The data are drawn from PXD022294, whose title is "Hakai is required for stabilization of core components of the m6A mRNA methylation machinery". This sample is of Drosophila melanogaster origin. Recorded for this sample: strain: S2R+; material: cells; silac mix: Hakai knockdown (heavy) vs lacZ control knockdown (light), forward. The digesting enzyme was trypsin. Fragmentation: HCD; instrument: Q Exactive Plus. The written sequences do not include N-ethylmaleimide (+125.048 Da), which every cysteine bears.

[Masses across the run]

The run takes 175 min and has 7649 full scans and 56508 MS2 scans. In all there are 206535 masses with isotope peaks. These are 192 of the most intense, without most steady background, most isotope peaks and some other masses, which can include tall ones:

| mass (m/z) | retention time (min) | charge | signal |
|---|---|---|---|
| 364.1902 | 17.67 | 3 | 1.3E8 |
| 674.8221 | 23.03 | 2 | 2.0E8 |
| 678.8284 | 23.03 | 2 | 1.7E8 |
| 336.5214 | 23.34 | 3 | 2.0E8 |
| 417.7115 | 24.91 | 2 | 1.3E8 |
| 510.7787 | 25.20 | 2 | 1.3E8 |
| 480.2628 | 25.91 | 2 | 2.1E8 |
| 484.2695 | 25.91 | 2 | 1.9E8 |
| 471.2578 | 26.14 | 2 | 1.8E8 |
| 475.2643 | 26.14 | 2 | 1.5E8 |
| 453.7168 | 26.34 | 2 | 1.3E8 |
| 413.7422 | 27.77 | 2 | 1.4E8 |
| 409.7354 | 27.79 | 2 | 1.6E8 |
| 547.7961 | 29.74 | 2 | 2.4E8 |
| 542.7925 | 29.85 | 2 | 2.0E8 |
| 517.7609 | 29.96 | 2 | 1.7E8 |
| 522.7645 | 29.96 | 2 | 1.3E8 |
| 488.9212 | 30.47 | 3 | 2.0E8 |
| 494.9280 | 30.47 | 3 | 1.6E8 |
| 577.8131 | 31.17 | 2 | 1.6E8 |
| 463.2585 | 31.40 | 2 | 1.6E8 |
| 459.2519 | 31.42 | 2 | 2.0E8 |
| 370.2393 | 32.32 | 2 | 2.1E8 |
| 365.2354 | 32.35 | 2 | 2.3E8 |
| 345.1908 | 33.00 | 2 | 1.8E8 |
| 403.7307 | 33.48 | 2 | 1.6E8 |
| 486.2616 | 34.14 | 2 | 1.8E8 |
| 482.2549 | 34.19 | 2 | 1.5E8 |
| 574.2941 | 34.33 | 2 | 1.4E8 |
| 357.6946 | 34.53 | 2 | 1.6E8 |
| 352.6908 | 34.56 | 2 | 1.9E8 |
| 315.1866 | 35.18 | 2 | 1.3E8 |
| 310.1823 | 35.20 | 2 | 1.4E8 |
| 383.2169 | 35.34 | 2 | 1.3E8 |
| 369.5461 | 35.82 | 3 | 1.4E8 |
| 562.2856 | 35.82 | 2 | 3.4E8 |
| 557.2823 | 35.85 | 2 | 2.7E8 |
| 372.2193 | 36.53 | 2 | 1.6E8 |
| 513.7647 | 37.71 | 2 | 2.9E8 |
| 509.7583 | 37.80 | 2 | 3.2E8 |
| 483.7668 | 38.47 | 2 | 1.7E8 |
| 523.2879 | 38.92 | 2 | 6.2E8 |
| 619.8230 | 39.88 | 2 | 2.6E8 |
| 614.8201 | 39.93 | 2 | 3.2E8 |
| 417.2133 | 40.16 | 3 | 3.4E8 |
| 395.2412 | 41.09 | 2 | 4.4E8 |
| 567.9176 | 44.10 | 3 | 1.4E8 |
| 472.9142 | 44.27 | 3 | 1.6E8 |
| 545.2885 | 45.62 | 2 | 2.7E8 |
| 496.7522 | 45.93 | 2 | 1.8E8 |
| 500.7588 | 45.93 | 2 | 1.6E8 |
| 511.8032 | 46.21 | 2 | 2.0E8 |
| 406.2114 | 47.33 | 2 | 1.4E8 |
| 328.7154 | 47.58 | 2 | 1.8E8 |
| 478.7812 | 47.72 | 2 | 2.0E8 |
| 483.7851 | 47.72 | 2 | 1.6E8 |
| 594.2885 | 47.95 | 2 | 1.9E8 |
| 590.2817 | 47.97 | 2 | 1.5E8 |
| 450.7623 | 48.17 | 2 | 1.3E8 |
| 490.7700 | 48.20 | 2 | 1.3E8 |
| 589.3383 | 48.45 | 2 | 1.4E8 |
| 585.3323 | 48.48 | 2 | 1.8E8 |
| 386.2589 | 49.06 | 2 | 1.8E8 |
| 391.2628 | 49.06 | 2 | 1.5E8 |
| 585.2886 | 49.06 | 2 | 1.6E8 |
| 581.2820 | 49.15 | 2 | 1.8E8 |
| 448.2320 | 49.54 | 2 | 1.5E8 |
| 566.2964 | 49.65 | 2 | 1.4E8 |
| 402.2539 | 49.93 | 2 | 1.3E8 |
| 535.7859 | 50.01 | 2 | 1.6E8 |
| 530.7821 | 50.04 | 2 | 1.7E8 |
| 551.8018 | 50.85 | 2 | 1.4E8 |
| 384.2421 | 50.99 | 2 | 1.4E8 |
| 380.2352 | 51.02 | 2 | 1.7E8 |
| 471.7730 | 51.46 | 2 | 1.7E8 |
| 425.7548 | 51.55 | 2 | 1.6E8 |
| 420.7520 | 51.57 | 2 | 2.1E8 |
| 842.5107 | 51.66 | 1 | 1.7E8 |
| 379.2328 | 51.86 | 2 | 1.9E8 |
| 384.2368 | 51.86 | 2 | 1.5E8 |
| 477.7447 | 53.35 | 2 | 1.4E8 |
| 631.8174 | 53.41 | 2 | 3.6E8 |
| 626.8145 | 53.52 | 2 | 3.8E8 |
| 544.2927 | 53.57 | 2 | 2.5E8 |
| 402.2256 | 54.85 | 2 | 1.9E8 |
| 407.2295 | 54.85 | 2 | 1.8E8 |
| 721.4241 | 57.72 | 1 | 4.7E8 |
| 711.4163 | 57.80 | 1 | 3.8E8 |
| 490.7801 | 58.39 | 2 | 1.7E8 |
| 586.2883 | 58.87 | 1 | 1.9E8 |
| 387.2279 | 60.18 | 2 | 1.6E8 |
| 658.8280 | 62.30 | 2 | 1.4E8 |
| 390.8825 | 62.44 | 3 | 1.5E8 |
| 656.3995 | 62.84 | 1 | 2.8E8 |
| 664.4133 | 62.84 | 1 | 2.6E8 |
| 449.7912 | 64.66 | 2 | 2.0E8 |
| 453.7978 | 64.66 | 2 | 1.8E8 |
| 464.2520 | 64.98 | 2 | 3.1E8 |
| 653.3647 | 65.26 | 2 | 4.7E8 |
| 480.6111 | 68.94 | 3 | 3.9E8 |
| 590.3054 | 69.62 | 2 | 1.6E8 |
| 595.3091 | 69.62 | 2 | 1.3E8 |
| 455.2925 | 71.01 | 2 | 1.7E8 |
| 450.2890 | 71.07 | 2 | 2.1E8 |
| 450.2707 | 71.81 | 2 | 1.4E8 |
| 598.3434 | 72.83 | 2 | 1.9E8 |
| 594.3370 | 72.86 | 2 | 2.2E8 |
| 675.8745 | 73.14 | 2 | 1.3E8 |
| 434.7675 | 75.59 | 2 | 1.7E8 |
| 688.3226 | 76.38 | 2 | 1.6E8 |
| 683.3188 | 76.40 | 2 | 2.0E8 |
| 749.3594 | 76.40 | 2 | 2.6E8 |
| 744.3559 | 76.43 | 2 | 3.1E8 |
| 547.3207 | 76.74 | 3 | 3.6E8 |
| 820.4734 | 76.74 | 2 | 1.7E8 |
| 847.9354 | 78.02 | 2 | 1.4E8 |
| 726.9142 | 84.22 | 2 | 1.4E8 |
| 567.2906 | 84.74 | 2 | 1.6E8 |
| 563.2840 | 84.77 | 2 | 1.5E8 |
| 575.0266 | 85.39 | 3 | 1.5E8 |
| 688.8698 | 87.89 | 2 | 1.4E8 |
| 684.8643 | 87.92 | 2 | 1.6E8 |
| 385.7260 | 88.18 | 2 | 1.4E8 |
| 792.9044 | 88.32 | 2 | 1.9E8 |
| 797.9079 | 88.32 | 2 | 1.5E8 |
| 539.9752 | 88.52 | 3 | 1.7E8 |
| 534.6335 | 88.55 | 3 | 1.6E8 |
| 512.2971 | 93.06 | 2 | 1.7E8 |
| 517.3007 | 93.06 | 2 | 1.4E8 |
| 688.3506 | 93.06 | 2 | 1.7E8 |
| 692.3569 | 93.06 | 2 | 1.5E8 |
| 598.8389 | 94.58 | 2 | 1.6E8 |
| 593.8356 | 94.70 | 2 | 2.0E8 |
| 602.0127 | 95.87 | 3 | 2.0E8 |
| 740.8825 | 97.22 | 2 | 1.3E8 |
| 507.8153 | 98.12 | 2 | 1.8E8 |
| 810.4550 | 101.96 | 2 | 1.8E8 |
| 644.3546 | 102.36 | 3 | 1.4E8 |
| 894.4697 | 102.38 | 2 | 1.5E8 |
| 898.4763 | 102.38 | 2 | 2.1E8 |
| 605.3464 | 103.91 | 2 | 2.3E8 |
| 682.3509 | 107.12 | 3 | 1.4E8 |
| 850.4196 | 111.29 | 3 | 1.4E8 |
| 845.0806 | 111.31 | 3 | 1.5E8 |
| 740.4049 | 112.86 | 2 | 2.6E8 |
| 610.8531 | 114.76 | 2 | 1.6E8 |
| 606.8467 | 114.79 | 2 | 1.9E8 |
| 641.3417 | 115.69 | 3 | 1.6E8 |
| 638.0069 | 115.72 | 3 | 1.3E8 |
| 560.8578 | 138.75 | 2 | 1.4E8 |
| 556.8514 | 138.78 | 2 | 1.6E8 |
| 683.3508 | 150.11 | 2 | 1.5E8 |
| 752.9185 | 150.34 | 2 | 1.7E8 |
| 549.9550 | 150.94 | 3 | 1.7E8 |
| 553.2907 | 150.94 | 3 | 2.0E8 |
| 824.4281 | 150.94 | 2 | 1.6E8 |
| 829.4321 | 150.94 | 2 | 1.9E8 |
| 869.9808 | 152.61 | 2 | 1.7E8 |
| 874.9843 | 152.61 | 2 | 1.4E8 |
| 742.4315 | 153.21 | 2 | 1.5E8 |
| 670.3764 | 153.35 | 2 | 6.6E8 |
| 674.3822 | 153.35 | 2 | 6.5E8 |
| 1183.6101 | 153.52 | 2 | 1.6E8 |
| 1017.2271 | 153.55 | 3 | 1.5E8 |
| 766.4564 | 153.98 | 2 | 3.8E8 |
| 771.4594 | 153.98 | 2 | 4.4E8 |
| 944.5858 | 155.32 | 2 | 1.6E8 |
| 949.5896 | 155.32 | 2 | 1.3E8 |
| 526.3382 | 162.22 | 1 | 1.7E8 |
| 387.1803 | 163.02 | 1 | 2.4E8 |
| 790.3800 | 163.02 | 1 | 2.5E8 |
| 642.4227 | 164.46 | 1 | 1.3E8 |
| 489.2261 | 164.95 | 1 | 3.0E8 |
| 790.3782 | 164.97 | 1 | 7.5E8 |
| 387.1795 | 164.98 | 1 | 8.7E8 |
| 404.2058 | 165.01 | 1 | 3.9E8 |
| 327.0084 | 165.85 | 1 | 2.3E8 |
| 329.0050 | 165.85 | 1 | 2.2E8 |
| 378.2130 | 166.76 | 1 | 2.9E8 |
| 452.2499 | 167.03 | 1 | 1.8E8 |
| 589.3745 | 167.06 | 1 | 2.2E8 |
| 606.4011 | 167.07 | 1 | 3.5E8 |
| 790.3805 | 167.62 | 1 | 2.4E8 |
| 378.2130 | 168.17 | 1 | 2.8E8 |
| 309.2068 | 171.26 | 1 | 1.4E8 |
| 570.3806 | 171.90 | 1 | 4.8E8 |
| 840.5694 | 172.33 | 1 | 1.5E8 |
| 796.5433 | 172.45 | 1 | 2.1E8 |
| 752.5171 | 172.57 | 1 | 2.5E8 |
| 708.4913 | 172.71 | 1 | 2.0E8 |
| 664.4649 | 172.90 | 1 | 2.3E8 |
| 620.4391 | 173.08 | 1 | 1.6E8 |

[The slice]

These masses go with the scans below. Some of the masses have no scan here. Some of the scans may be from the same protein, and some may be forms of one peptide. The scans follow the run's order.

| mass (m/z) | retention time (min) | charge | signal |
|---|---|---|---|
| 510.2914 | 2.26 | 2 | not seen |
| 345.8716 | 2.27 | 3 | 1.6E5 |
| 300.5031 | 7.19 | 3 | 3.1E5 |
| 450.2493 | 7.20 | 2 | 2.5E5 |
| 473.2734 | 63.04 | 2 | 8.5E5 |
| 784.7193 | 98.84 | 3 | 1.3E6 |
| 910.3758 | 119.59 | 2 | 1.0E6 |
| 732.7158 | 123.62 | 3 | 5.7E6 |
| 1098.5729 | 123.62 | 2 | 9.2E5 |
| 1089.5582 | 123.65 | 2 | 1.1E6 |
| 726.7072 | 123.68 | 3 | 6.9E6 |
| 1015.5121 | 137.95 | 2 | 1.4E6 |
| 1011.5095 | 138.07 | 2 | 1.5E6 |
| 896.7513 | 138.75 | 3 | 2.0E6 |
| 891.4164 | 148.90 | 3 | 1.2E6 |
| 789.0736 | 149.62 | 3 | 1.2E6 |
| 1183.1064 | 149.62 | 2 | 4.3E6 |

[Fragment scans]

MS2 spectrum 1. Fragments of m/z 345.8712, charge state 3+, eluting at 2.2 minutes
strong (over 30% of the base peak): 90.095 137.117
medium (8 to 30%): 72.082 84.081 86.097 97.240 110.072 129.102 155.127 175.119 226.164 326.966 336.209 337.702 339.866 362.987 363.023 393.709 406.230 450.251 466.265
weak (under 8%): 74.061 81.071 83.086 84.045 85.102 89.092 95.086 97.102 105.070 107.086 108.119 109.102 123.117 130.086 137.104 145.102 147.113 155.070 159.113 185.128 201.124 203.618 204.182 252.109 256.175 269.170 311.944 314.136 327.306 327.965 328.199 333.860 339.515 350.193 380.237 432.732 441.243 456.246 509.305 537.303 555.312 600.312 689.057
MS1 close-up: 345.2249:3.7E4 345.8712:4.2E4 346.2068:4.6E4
Explained peaks: 155.127 y1 +K(+8); 269.170 y2 +N; 406.230 y3 +H; 203.618 y3^2; 600.312 y5 +GH; 350.193 y6^2 +V; 393.709 y7^2 +S; 450.251 y8^2 +L; 441.243 b8^2; 137.117 y1-H2O; 432.732 b8-NH3^2; 339.866 parent-H2O^3; 72.082 immonium V; 86.097 immonium L/I; 110.072 immonium H
Candidates, best first:
* K(+8)LSVGHHNK(+8), probability 0.90

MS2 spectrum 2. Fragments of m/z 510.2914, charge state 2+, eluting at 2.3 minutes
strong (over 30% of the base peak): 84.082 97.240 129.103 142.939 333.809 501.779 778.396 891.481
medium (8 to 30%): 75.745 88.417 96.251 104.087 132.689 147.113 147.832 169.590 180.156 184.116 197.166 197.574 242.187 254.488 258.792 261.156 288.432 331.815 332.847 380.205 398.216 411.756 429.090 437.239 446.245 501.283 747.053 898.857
Explained peaks: 147.113 y1 +K; 261.156 y2 +N; 398.216 y3 +H; 778.396 y7; 891.481 y8 +L; 446.245 y8^2; 242.187 b2 +KL; 437.239 b8^2; 129.103 y1-H2O; 380.205 y3-H2O; 501.283 parent-H2O^2; 501.779 parent-NH3^2; 84.082 immonium K-NH3
Candidates, best first:
* KLSVGHHNK, probability 0.85

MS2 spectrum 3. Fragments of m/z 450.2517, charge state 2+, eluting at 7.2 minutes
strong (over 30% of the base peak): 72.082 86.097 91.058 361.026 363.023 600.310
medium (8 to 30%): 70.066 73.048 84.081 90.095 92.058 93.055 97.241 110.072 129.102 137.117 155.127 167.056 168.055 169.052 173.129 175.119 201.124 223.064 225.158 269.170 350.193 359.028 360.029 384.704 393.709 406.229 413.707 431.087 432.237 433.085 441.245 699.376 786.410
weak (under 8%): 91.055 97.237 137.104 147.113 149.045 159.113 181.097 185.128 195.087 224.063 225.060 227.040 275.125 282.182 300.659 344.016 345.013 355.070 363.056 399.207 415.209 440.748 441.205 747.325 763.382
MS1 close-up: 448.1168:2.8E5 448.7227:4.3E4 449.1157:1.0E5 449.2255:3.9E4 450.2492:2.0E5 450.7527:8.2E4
Against scan 1, this peptide measures about 136.10 Da lighter. Recurring here: scan 1's y1, y2, y3, y5, y6^2 and y7^2.
Explained peaks: 155.127 y1 +K(+8); 269.170 y2 +N; 406.229 y3 +H; 600.310 y5 +GH; 300.659 y5^2; 699.376 y6 +V; 350.193 y6^2; 786.410 y7 +S; 393.709 y7^2; 201.124 b2 +LS; 137.117 y1-H2O; 384.704 y7-H2O^2; 282.182 b3-H2O; 173.129 a2; 441.245 parent-H2O^2; 72.082 immonium V; 86.097 immonium L/I; 110.072 immonium H
Candidates, best first:
* LSVGHHNK(+8), probability 0.99

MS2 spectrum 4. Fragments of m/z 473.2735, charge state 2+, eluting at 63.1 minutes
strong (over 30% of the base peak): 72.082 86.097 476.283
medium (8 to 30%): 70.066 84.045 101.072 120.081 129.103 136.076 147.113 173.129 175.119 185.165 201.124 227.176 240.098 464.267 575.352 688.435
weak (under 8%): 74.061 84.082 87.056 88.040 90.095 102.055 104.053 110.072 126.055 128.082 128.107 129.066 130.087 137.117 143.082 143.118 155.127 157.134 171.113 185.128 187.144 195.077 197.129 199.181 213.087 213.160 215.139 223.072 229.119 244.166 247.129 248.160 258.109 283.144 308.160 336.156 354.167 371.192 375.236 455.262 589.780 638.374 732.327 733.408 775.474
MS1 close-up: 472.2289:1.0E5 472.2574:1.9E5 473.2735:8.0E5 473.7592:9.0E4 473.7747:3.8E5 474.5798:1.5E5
Explained peaks: 175.119 y1 +R; 375.236 y3 +LS; 476.283 y4 +T; 575.352 y5 +V; 688.435 y6 +L; 775.474 y7 +S; 258.109 b2 +(ac)-QS; 371.192 b3 +L; 240.098 b2-H2O; 354.167 b3-NH3; 143.082 a1; 464.267 parent-H2O^2; 173.129 int. SL-CO; 185.165 int. LV-CO; 187.144 int. TL-CO; 197.129 int. TL-H2O; 201.124 int. SL; 213.160 int. LV; 215.139 int. TL; 72.082 immonium V; 74.061 immonium T; 84.045 immonium Q-NH3; 86.097 immonium L/I; 101.072 immonium Q
Candidates, best first:
* (ac)-QSLVTLSR, probability 0.85

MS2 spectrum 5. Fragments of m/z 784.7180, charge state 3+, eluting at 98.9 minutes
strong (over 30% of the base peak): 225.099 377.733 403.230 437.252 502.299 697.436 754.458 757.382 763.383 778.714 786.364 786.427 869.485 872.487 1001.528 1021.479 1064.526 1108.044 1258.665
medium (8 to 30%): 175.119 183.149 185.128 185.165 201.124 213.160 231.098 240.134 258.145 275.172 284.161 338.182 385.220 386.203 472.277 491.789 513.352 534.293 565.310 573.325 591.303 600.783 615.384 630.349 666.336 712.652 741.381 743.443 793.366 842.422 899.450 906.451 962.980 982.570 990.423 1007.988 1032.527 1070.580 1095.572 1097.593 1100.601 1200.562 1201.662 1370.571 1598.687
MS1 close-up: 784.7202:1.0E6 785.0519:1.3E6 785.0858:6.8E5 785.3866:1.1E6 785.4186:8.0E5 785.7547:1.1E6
Explained peaks: 513.352 y4; 697.436 y6 +PS; 754.458 y7 +G; 377.733 y7^2; 869.485 y8 +D; 982.570 y9 +L; 491.789 y9^2; 1097.593 y10 +D; 666.336 y12^2 +SM(ox); 1007.988 y17^2; 1064.526 y18^2 +L; 1108.044 y19^2 +S; 225.099 b2 +HS; 338.182 b3 +L; 437.252 b4 +V; 565.310 b5 +Q; 793.366 b6 +C; 906.451 b7 +L; 1021.479 b8 +D; 1370.571 b11 +SM(ox)D; 1598.687 b13 +LD; 1032.527 y18-CH4SO^2; 763.383 parent-CH4SO^3; 778.714 parent-H2O^3; 185.165 int. LV-CO; 201.124 int. SL; 213.160 int. LV
Candidates, best first:
* HSLVQCLDSM(ox)DLDGPSPIRK, probability 0.99
Apparently also in the isolation window: TEKLTGPDGPVGTVEEQIVQQK, charge 3, m/z 785.08; its peaks: 231.098 b2; 275.172 y2; 403.230 y3; 472.277 b4; 502.299 y4; 573.325 b5; 615.384 y5; 630.349 b6; 743.443 y6; 842.422 b8; 872.487 y7; 899.450 b9; 1001.528 y8; 1095.572 b11; 1100.601 y9; 1258.665 y11

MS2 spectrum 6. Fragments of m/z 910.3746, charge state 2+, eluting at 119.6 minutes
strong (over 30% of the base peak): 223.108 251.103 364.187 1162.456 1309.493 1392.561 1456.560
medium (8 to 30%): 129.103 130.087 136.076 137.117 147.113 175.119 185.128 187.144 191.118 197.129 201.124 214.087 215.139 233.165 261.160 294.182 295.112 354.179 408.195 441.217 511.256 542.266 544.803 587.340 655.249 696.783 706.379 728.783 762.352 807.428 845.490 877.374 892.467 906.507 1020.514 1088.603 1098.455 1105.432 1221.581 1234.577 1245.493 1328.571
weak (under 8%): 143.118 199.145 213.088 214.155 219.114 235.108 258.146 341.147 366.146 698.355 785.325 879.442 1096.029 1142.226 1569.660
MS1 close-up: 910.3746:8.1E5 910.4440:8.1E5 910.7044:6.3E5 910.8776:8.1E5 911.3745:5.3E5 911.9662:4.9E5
Explained peaks: 147.113 y1 +K; 294.182 y2 +F; 441.217 y3 +M(ox); 542.266 y4 +T; 762.352 y6 +GY; 877.374 y7 +D; 1105.432 y8 +C; 1162.456 y9 +G; 1309.493 y10 +M(ox); 655.249 y10^2; 1456.560 y11 +F; 728.783 y11^2; 785.325 y12^2 +I; 251.103 b2 +SY; 364.187 b3 +I; 511.256 b4 +F; 129.103 y1-H2O; 130.087 y1-NH3; 698.355 y6-CH4SO; 1098.455 y9-CH4SO; 1245.493 y10-CH4SO; 1392.561 y11-CH4SO; 696.783 y11-CH4SO^2; 223.108 a2; 233.165 int. IF-CO; 261.160 int. IF; 295.112 int. FM(ox); 408.195 int. IFM(ox); 136.076 immonium Y
Candidates, best first:
* SYIFM(ox)GCDGYTM(ox)FK, probability 0.99

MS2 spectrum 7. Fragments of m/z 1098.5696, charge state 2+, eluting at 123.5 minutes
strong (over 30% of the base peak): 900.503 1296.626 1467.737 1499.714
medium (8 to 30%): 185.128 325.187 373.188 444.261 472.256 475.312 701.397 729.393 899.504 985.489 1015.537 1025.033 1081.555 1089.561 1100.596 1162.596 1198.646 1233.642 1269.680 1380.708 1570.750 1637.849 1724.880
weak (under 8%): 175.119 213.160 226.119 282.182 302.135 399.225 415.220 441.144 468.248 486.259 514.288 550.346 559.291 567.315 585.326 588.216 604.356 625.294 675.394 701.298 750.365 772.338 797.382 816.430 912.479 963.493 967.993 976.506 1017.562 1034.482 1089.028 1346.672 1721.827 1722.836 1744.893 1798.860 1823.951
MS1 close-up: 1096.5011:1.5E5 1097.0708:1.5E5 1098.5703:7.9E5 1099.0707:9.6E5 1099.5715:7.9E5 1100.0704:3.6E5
Explained peaks: 185.128 y1 +R(+10); 475.312 y4 +PGK(+8); 604.356 y5 +E; 675.394 y6 +A; 900.503 y8 +PQ; 1015.537 y9 +D; 1162.596 y10 +F; 1233.642 y11 +A; 1380.708 y12 +F; 1467.737 y13 +S; 1637.849 y15 +GI; 1724.880 y16 +S; 1823.951 y17 +V; 912.479 y17^2; 976.506 y18^2 +Q; 1025.033 y19^2 +P; 373.188 b3 +FPQ; 472.256 b4 +V; 559.291 b5 +S; 729.393 b7 +GI; 816.430 b8 +S; 963.493 b9 +F; 1296.626 b12 +AFD; 1721.827 b16; 967.993 y18-NH3^2; 444.261 a4; 701.397 a7; 1089.561 parent-H2O^2; 226.119 int. PQ; 325.187 int. PQV; 1722.836 b16 13C
Candidates, best first:
* FPQVSGISFAFDPQAEPGK(+8)R(+10), probability 0.99

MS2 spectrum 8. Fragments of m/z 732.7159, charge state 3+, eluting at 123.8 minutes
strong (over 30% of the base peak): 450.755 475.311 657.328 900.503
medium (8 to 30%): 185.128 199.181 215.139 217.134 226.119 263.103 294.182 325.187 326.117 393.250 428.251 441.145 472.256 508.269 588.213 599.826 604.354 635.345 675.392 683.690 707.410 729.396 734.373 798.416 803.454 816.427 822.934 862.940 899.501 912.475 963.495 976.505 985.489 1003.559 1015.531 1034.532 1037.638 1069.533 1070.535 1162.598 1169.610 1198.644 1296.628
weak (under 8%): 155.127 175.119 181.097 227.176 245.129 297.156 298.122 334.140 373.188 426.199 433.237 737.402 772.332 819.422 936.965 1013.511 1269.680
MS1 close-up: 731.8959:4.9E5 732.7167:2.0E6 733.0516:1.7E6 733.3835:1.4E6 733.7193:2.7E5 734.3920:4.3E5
Same neutral mass as scan 7, in a different charge state and at about the same time. Recurring here: that scan's y4, y5, y6, y8, y9, y10, y17^2 and y18^2.
Explained peaks: 185.128 y1 +R(+10); 475.311 y4 +PGK(+8); 604.354 y5 +E; 675.392 y6 +A; 803.454 y7 +Q; 900.503 y8 +P; 450.755 y8^2; 1015.531 y9 +D; 508.269 y9^2; 1162.598 y10 +F; 734.373 y13^2 +SFA; 819.422 y15^2 +GI; 862.940 y16^2 +S; 912.475 y17^2 +V; 976.505 y18^2 +Q; 683.690 y19^3 +P; 245.129 b2 +FP; 373.188 b3 +Q; 472.256 b4 +V; 729.396 b7 +SGI; 816.427 b8 +S; 963.495 b9 +F; 1034.532 b10 +A; 1296.628 b12 +FD; 798.416 b8-H2O; 217.134 a2; 226.119 int. PQ; 263.103 int. FD; 297.156 int. PQA; 325.187 int. PQV; 334.140 int. AFD; 426.199 int. PQAE
Candidates, best first:
* FPQVSGISFAFDPQAEPGK(+8)R(+10), probability 0.98

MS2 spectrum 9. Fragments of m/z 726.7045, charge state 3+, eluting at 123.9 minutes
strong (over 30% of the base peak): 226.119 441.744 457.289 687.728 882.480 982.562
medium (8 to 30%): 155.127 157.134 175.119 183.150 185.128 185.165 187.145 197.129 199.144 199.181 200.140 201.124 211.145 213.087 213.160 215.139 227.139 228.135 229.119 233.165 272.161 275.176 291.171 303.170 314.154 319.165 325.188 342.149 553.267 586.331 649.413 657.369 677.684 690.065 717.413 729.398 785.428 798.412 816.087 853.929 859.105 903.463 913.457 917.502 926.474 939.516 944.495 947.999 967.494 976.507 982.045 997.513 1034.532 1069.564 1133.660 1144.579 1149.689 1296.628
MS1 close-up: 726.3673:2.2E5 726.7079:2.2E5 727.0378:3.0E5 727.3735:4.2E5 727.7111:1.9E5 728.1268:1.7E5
Compared with scan 7, this peptide measures about 18.03 Da lighter. The peaks in common include scan 7's b7 and b12. Shifted by that mass: scan 7's y4 to 457.289, y5 to 586.331, y6 to 657.369, y8 to 882.480, y9 to 997.513.
Explained peaks: 175.119 y1 +R; 457.289 y4 +PGK; 586.331 y5 +E; 657.369 y6 +A; 785.428 y7 +Q; 882.480 y8 +P; 441.744 y8^2; 997.513 y9 +D; 1144.579 y10 +F; 853.929 y16^2; 903.463 y17^2 +V; 967.494 y18^2 +Q; 677.684 y19^3 +P; 729.398 b7; 1034.532 b10 +SFA; 1296.628 b12 +FD; 798.412 b8-H2O; 325.188 int. PQV
Candidates, best first:
* FPQVSGISFAFDPQAEPGKR, probability 0.99

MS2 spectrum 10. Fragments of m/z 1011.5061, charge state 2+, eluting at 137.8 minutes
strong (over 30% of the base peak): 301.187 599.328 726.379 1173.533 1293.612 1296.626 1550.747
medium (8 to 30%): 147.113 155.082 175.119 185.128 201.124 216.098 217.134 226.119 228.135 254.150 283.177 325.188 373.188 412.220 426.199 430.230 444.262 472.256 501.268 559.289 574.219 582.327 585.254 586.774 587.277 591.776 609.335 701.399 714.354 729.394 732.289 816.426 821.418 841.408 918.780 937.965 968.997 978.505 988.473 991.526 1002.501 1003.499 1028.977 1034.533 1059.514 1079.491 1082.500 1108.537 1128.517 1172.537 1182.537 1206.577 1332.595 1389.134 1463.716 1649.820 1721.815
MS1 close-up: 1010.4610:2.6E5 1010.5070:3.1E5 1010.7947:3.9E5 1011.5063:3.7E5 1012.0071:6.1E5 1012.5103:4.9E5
Relative to scan 9, this peptide measures about 156.09 Da lighter. Shared peaks include that scan's b7, b10 and b12. Moved by the same mass: that scan's y4 to 301.187 (y3 here), y5 to 430.230 (y4 here), y6 to 501.268 (y5 here), y8 to 726.379 (y7 here), y9 to 841.408 (y8 here).
Explained peaks: 147.113 y1 +K; 301.187 y3 +PG; 430.230 y4 +E; 501.268 y5 +A; 726.379 y7 +PQ; 841.408 y8 +D; 988.473 y9 +F; 1059.514 y10 +A; 1206.577 y11 +F; 1293.612 y12 +S; 1463.716 y14 +GI; 1550.747 y15 +S; 1649.820 y16 +V; 937.965 y18^2 +PQ; 373.188 b3 +FPQ; 472.256 b4 +V; 559.289 b5 +S; 729.394 b7 +GI; 816.426 b8 +S; 1034.533 b10 +FA; 1296.626 b12 +FD; 1721.815 b16; 283.177 y3-H2O; 412.220 y4-H2O; 217.134 a2; 444.262 a4; 701.399 a7; 1002.501 parent-H2O^2; 155.082 int. PG; 201.124 int. IS; 226.119 int. PQ; 228.135 int. QV; 325.188 int. PQV; 426.199 int. PQAE; 582.327 int. PQVSGI
Candidates, best first:
* FPQVSGISFAFDPQAEPGK, probability 0.99

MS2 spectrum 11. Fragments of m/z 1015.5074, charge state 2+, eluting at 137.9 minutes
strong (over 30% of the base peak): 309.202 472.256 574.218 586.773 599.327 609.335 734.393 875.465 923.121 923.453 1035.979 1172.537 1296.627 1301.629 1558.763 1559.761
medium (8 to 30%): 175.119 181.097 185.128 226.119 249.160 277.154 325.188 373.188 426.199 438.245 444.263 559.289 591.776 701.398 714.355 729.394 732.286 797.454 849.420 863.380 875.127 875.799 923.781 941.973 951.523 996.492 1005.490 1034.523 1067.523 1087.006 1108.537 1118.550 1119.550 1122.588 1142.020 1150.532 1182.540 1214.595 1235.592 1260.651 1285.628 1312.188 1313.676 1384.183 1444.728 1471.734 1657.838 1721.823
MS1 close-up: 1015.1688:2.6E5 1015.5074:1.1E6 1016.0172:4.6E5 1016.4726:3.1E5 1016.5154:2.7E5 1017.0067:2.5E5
Compared with scan 10, this peptide measures about 8.00 Da heavier. Recurring here: scan 10's b3, b4, b5, b7, b10, b12 and b16. Moved by the same mass: that scan's y7 to 734.393, y8 to 849.420, y9 to 996.492, y10 to 1067.523, y11 to 1214.595.
Explained peaks: 309.202 y3 +PGK(+8); 438.245 y4 +E; 734.393 y7 +PQA; 849.420 y8 +D; 996.492 y9 +F; 1067.523 y10 +A; 1214.595 y11 +F; 1301.629 y12 +S; 1471.734 y14 +GI; 1558.763 y15 +S; 1657.838 y16 +V; 941.973 y18^2 +PQ; 373.188 b3 +FPQ; 472.256 b4 +V; 559.289 b5 +S; 729.394 b7 +GI; 1034.523 b10 +SFA; 1296.627 b12 +FD; 1721.823 b16; 444.263 a4; 701.398 a7; 325.188 int. PQV; 426.199 int. PQAE; 1559.761 y15 13C
Candidates, best first:
* FPQVSGISFAFDPQAEPGK(+8), probability 0.99

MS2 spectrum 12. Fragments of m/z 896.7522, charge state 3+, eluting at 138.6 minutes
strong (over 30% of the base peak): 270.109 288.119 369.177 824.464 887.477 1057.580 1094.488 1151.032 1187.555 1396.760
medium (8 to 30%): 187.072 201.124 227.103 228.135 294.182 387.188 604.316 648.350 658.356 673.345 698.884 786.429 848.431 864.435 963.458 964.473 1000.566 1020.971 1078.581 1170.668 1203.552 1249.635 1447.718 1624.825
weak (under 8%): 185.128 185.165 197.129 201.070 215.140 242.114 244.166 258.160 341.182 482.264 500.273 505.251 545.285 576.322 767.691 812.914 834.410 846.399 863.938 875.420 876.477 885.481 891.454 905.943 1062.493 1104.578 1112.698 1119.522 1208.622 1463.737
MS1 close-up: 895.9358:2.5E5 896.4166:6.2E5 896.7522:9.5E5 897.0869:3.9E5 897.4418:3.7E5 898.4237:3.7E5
Explained peaks: 294.182 y2 +FK; 545.285 y4 +NH; 673.345 y5 +Q; 786.429 y6 +L; 887.477 y7 +T; 1000.566 y8 +I; 1057.580 y9 +G; 1170.668 y10 +L; 1396.760 y12 +PE; 698.884 y12^2; 1624.825 y13 +C; 812.914 y13^2; 848.431 y14^2 +A; 905.943 y15^2 +D; 963.458 y16^2 +D; 1020.971 y17^2 +D; 1094.488 y18^2 +M(ox); 1151.032 y19^2 +L; 187.072 b2 +DA; 288.119 b3 +T; 387.188 b4 +V; 500.273 b5 +L; 1062.493 y18-CH4SO^2; 270.109 b3-H2O; 369.177 b4-H2O; 482.264 b5-H2O; 197.129 int. IT-H2O; 201.124 int. TV; 215.140 int. IT; 227.103 int. PE
Candidates, best first:
* DATVLM(ox)DDDACPELGITLQNHFK as its M+1 isotope, probability 0.99

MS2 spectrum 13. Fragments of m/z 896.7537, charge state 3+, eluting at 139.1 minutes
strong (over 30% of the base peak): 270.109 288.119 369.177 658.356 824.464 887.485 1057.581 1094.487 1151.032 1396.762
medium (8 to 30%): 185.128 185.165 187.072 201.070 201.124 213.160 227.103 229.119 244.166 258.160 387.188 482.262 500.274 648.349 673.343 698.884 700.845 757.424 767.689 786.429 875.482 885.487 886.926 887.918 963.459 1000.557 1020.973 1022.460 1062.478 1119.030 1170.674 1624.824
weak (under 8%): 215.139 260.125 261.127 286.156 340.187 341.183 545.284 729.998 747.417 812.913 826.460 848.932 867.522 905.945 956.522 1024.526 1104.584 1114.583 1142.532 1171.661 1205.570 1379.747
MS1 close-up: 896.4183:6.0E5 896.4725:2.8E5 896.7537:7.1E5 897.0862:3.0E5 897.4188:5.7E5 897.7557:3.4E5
Explained peaks: 545.284 y4; 673.343 y5 +Q; 786.429 y6 +L; 1000.557 y8 +IT; 1057.581 y9 +G; 1170.674 y10 +L; 1396.762 y12 +PE; 698.884 y12^2; 1624.824 y13 +C; 812.913 y13^2; 905.945 y15^2 +DA; 963.459 y16^2 +D; 1020.973 y17^2 +D; 1094.487 y18^2 +M(ox); 1151.032 y19^2 +L; 187.072 b2 +DA; 288.119 b3 +T; 387.188 b4 +V; 500.274 b5 +L; 1379.747 y12-NH3; 1119.030 y19-CH4SO^2; 270.109 b3-H2O; 369.177 b4-H2O; 482.262 b5-H2O; 260.125 a3; 185.165 int. VL-CO; 201.124 int. TV; 213.160 int. VL; 215.139 int. IT; 227.103 int. PE; 261.127 int. LM(ox); 340.187 int. PEL
Candidates, best first:
* DATVLM(ox)DDDACPELGITLQNHFK as its M+1 isotope, probability 0.99

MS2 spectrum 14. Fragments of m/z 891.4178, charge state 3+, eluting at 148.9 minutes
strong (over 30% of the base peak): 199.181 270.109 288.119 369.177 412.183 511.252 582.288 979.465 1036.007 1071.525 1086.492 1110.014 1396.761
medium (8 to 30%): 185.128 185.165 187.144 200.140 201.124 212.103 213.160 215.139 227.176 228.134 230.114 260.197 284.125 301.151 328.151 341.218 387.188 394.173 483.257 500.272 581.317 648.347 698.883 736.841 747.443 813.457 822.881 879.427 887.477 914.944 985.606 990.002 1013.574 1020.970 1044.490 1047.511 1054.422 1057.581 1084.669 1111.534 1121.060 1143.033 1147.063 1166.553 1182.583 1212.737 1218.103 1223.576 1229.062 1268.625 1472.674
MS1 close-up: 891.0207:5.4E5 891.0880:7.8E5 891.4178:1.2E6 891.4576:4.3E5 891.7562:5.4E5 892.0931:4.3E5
Explained peaks: 887.477 y7; 1057.581 y9 +GI; 1396.761 y12 +PEL; 698.883 y12^2; 1020.970 y17^2; 1086.492 y18^2 +M; 1143.033 y19^2 +L; 288.119 b3 +DAT; 387.188 b4 +V; 500.272 b5 +L; 270.109 b3-H2O; 369.177 b4-H2O
Candidates, best first:
* DATVLMDDDACPELGITLQNHFK as its M+1 isotope, probability 0.90

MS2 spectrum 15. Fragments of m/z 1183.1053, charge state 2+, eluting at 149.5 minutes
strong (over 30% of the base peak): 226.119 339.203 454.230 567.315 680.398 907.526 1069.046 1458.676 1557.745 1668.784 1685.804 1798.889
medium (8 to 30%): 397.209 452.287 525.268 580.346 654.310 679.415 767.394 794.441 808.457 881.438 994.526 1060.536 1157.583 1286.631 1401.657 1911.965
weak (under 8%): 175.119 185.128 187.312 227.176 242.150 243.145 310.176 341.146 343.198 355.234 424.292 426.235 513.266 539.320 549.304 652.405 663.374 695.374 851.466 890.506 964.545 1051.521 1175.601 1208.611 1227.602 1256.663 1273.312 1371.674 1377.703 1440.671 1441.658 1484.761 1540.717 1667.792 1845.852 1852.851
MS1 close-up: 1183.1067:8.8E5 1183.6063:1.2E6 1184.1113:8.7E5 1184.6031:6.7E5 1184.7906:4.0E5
Explained peaks: 310.176 y2 +YK; 397.209 y3 +S; 525.268 y4 +Q; 654.310 y5 +E; 767.394 y6 +L; 881.438 y7 +N; 994.526 y8 +L; 1157.583 y9 +Y; 1286.631 y10 +E; 1401.657 y11 +D; 1458.676 y12 +G; 1557.745 y13 +V; 1685.804 y14 +Q; 1798.889 y15 +I; 1911.965 y16 +L; 1069.046 y18^2 +PQ; 454.230 b4; 567.315 b5 +L; 680.398 b6 +I; 808.457 b7 +Q; 907.526 b8 +V; 964.545 b9 +G; 1208.611 b11 +DE; 1371.674 b12 +Y; 1484.761 b13 +L; 1440.671 y12-H2O; 1441.658 y12-NH3; 1540.717 y13-NH3; 1667.792 y14-H2O; 1668.784 y14-NH3; 1060.536 y18-NH3^2; 549.304 b5-H2O; 663.374 b6-NH3; 890.506 b8-NH3; 426.235 a4; 539.320 a5; 652.405 a6; 226.119 int. PQ; 227.176 int. LI; 242.150 int. QL; 339.203 int. PQL; 341.146 int. DPQ; 355.234 int. QLI; 452.287 int. PQLI; 580.346 int. PQLIQ; 679.415 int. PQLIQV
Candidates, best first:
* IDPQLIQVGDEYLNLEQSYK, probability 0.99

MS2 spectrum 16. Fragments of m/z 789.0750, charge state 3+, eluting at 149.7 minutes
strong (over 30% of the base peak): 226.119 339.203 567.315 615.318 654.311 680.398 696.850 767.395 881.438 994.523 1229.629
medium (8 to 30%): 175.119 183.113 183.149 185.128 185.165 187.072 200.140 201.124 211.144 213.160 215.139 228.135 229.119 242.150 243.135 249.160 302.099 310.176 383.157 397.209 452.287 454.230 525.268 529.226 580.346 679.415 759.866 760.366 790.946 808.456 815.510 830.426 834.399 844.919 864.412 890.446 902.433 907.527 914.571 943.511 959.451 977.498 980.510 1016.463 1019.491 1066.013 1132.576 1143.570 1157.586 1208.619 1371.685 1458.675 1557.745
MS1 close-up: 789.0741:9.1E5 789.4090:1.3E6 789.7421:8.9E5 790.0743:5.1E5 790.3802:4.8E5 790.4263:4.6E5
Same neutral mass as scan 15, at another charge and at about the same time. The peaks in common include scan 15's y4, y5, y6, y7, y8, y9, y12 and y13.
Explained peaks: 310.176 y2 +YK; 397.209 y3 +S; 525.268 y4 +Q; 654.311 y5 +E; 767.395 y6 +L; 881.438 y7 +N; 994.523 y8 +L; 1157.586 y9 +Y; 1458.675 y12 +GDE; 1557.745 y13 +V; 229.119 b2 +ID; 454.230 b4 +PQ; 567.315 b5 +L; 680.398 b6 +I; 808.456 b7 +Q; 907.527 b8 +V; 1208.619 b11 +GDE; 1371.685 b12 +Y; 864.412 y7-NH3; 977.498 y8-NH3; 834.399 y14-H2O^2; 201.124 a2; 200.140 int. QV-CO; 215.139 int. LE-CO; 226.119 int. PQ; 228.135 int. QV; 242.150 int. QL; 243.135 int. LE; 302.099 int. GDE; 339.203 int. PQL; 452.287 int. PQLI; 580.346 int. PQLIQ; 679.415 int. PQLIQV
Candidates, best first:
* IDPQLIQVGDEYLNLEQSYK, probability 0.99

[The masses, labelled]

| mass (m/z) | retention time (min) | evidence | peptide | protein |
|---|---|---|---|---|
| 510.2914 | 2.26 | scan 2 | KLSVGHHNK | Uncharacterized protein, isoform C (A8DY95) |
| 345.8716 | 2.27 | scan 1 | K(+8)LSVGHHNK(+8) | Uncharacterized protein, isoform C (A8DY95) |
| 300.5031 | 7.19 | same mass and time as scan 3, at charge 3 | LSVGHHNK(+8) | Uncharacterized protein, isoform C (A8DY95) |
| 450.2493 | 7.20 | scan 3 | LSVGHHNK(+8) | Uncharacterized protein, isoform C (A8DY95) |
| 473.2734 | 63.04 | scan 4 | (ac)-QSLVTLSR | Uncharacterized protein, isoform C (A8DY95) |
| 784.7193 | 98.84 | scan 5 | HSLVQCLDSM(ox)DLDGPSPIRK | Uncharacterized protein, isoform C (A8DY95) |
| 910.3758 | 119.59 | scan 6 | SYIFM(ox)GCDGYTM(ox)FK | Uncharacterized protein, isoform C (A8DY95) |
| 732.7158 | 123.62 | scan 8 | FPQVSGISFAFDPQAEPGK(+8)R(+10) | Uncharacterized protein, isoform C (A8DY95) |
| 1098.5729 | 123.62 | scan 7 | FPQVSGISFAFDPQAEPGK(+8)R(+10) | Uncharacterized protein, isoform C (A8DY95) |
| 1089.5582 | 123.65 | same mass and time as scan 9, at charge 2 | FPQVSGISFAFDPQAEPGKR | Uncharacterized protein, isoform C (A8DY95) |
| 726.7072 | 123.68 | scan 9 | FPQVSGISFAFDPQAEPGKR | Uncharacterized protein, isoform C (A8DY95) |
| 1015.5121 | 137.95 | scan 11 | FPQVSGISFAFDPQAEPGK(+8) | Uncharacterized protein, isoform C (A8DY95) |
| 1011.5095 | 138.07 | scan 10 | FPQVSGISFAFDPQAEPGK | Uncharacterized protein, isoform C (A8DY95) |
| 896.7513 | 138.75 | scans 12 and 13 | DATVLM(ox)DDDACPELGITLQNHFK as its M+1 isotope | Uncharacterized protein, isoform C (A8DY95) |
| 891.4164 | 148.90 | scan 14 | DATVLMDDDACPELGITLQNHFK as its M+1 isotope | Uncharacterized protein, isoform C (A8DY95) |
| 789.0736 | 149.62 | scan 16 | IDPQLIQVGDEYLNLEQSYK | Uncharacterized protein, isoform C (A8DY95) |
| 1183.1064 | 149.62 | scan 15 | IDPQLIQVGDEYLNLEQSYK | Uncharacterized protein, isoform C (A8DY95) |

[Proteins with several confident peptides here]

- Scans 1, 2, 3, 4, 5, 6, 7, 8, 9, 10, 11, 12, 13, 14, 15 and 16: 9 peptides of Uncharacterized protein, isoform C (Dmel\CG11883, A8DY95). These scans cover residues 594-633, 638-674, 689-696 and 698-725 of its 792 residues.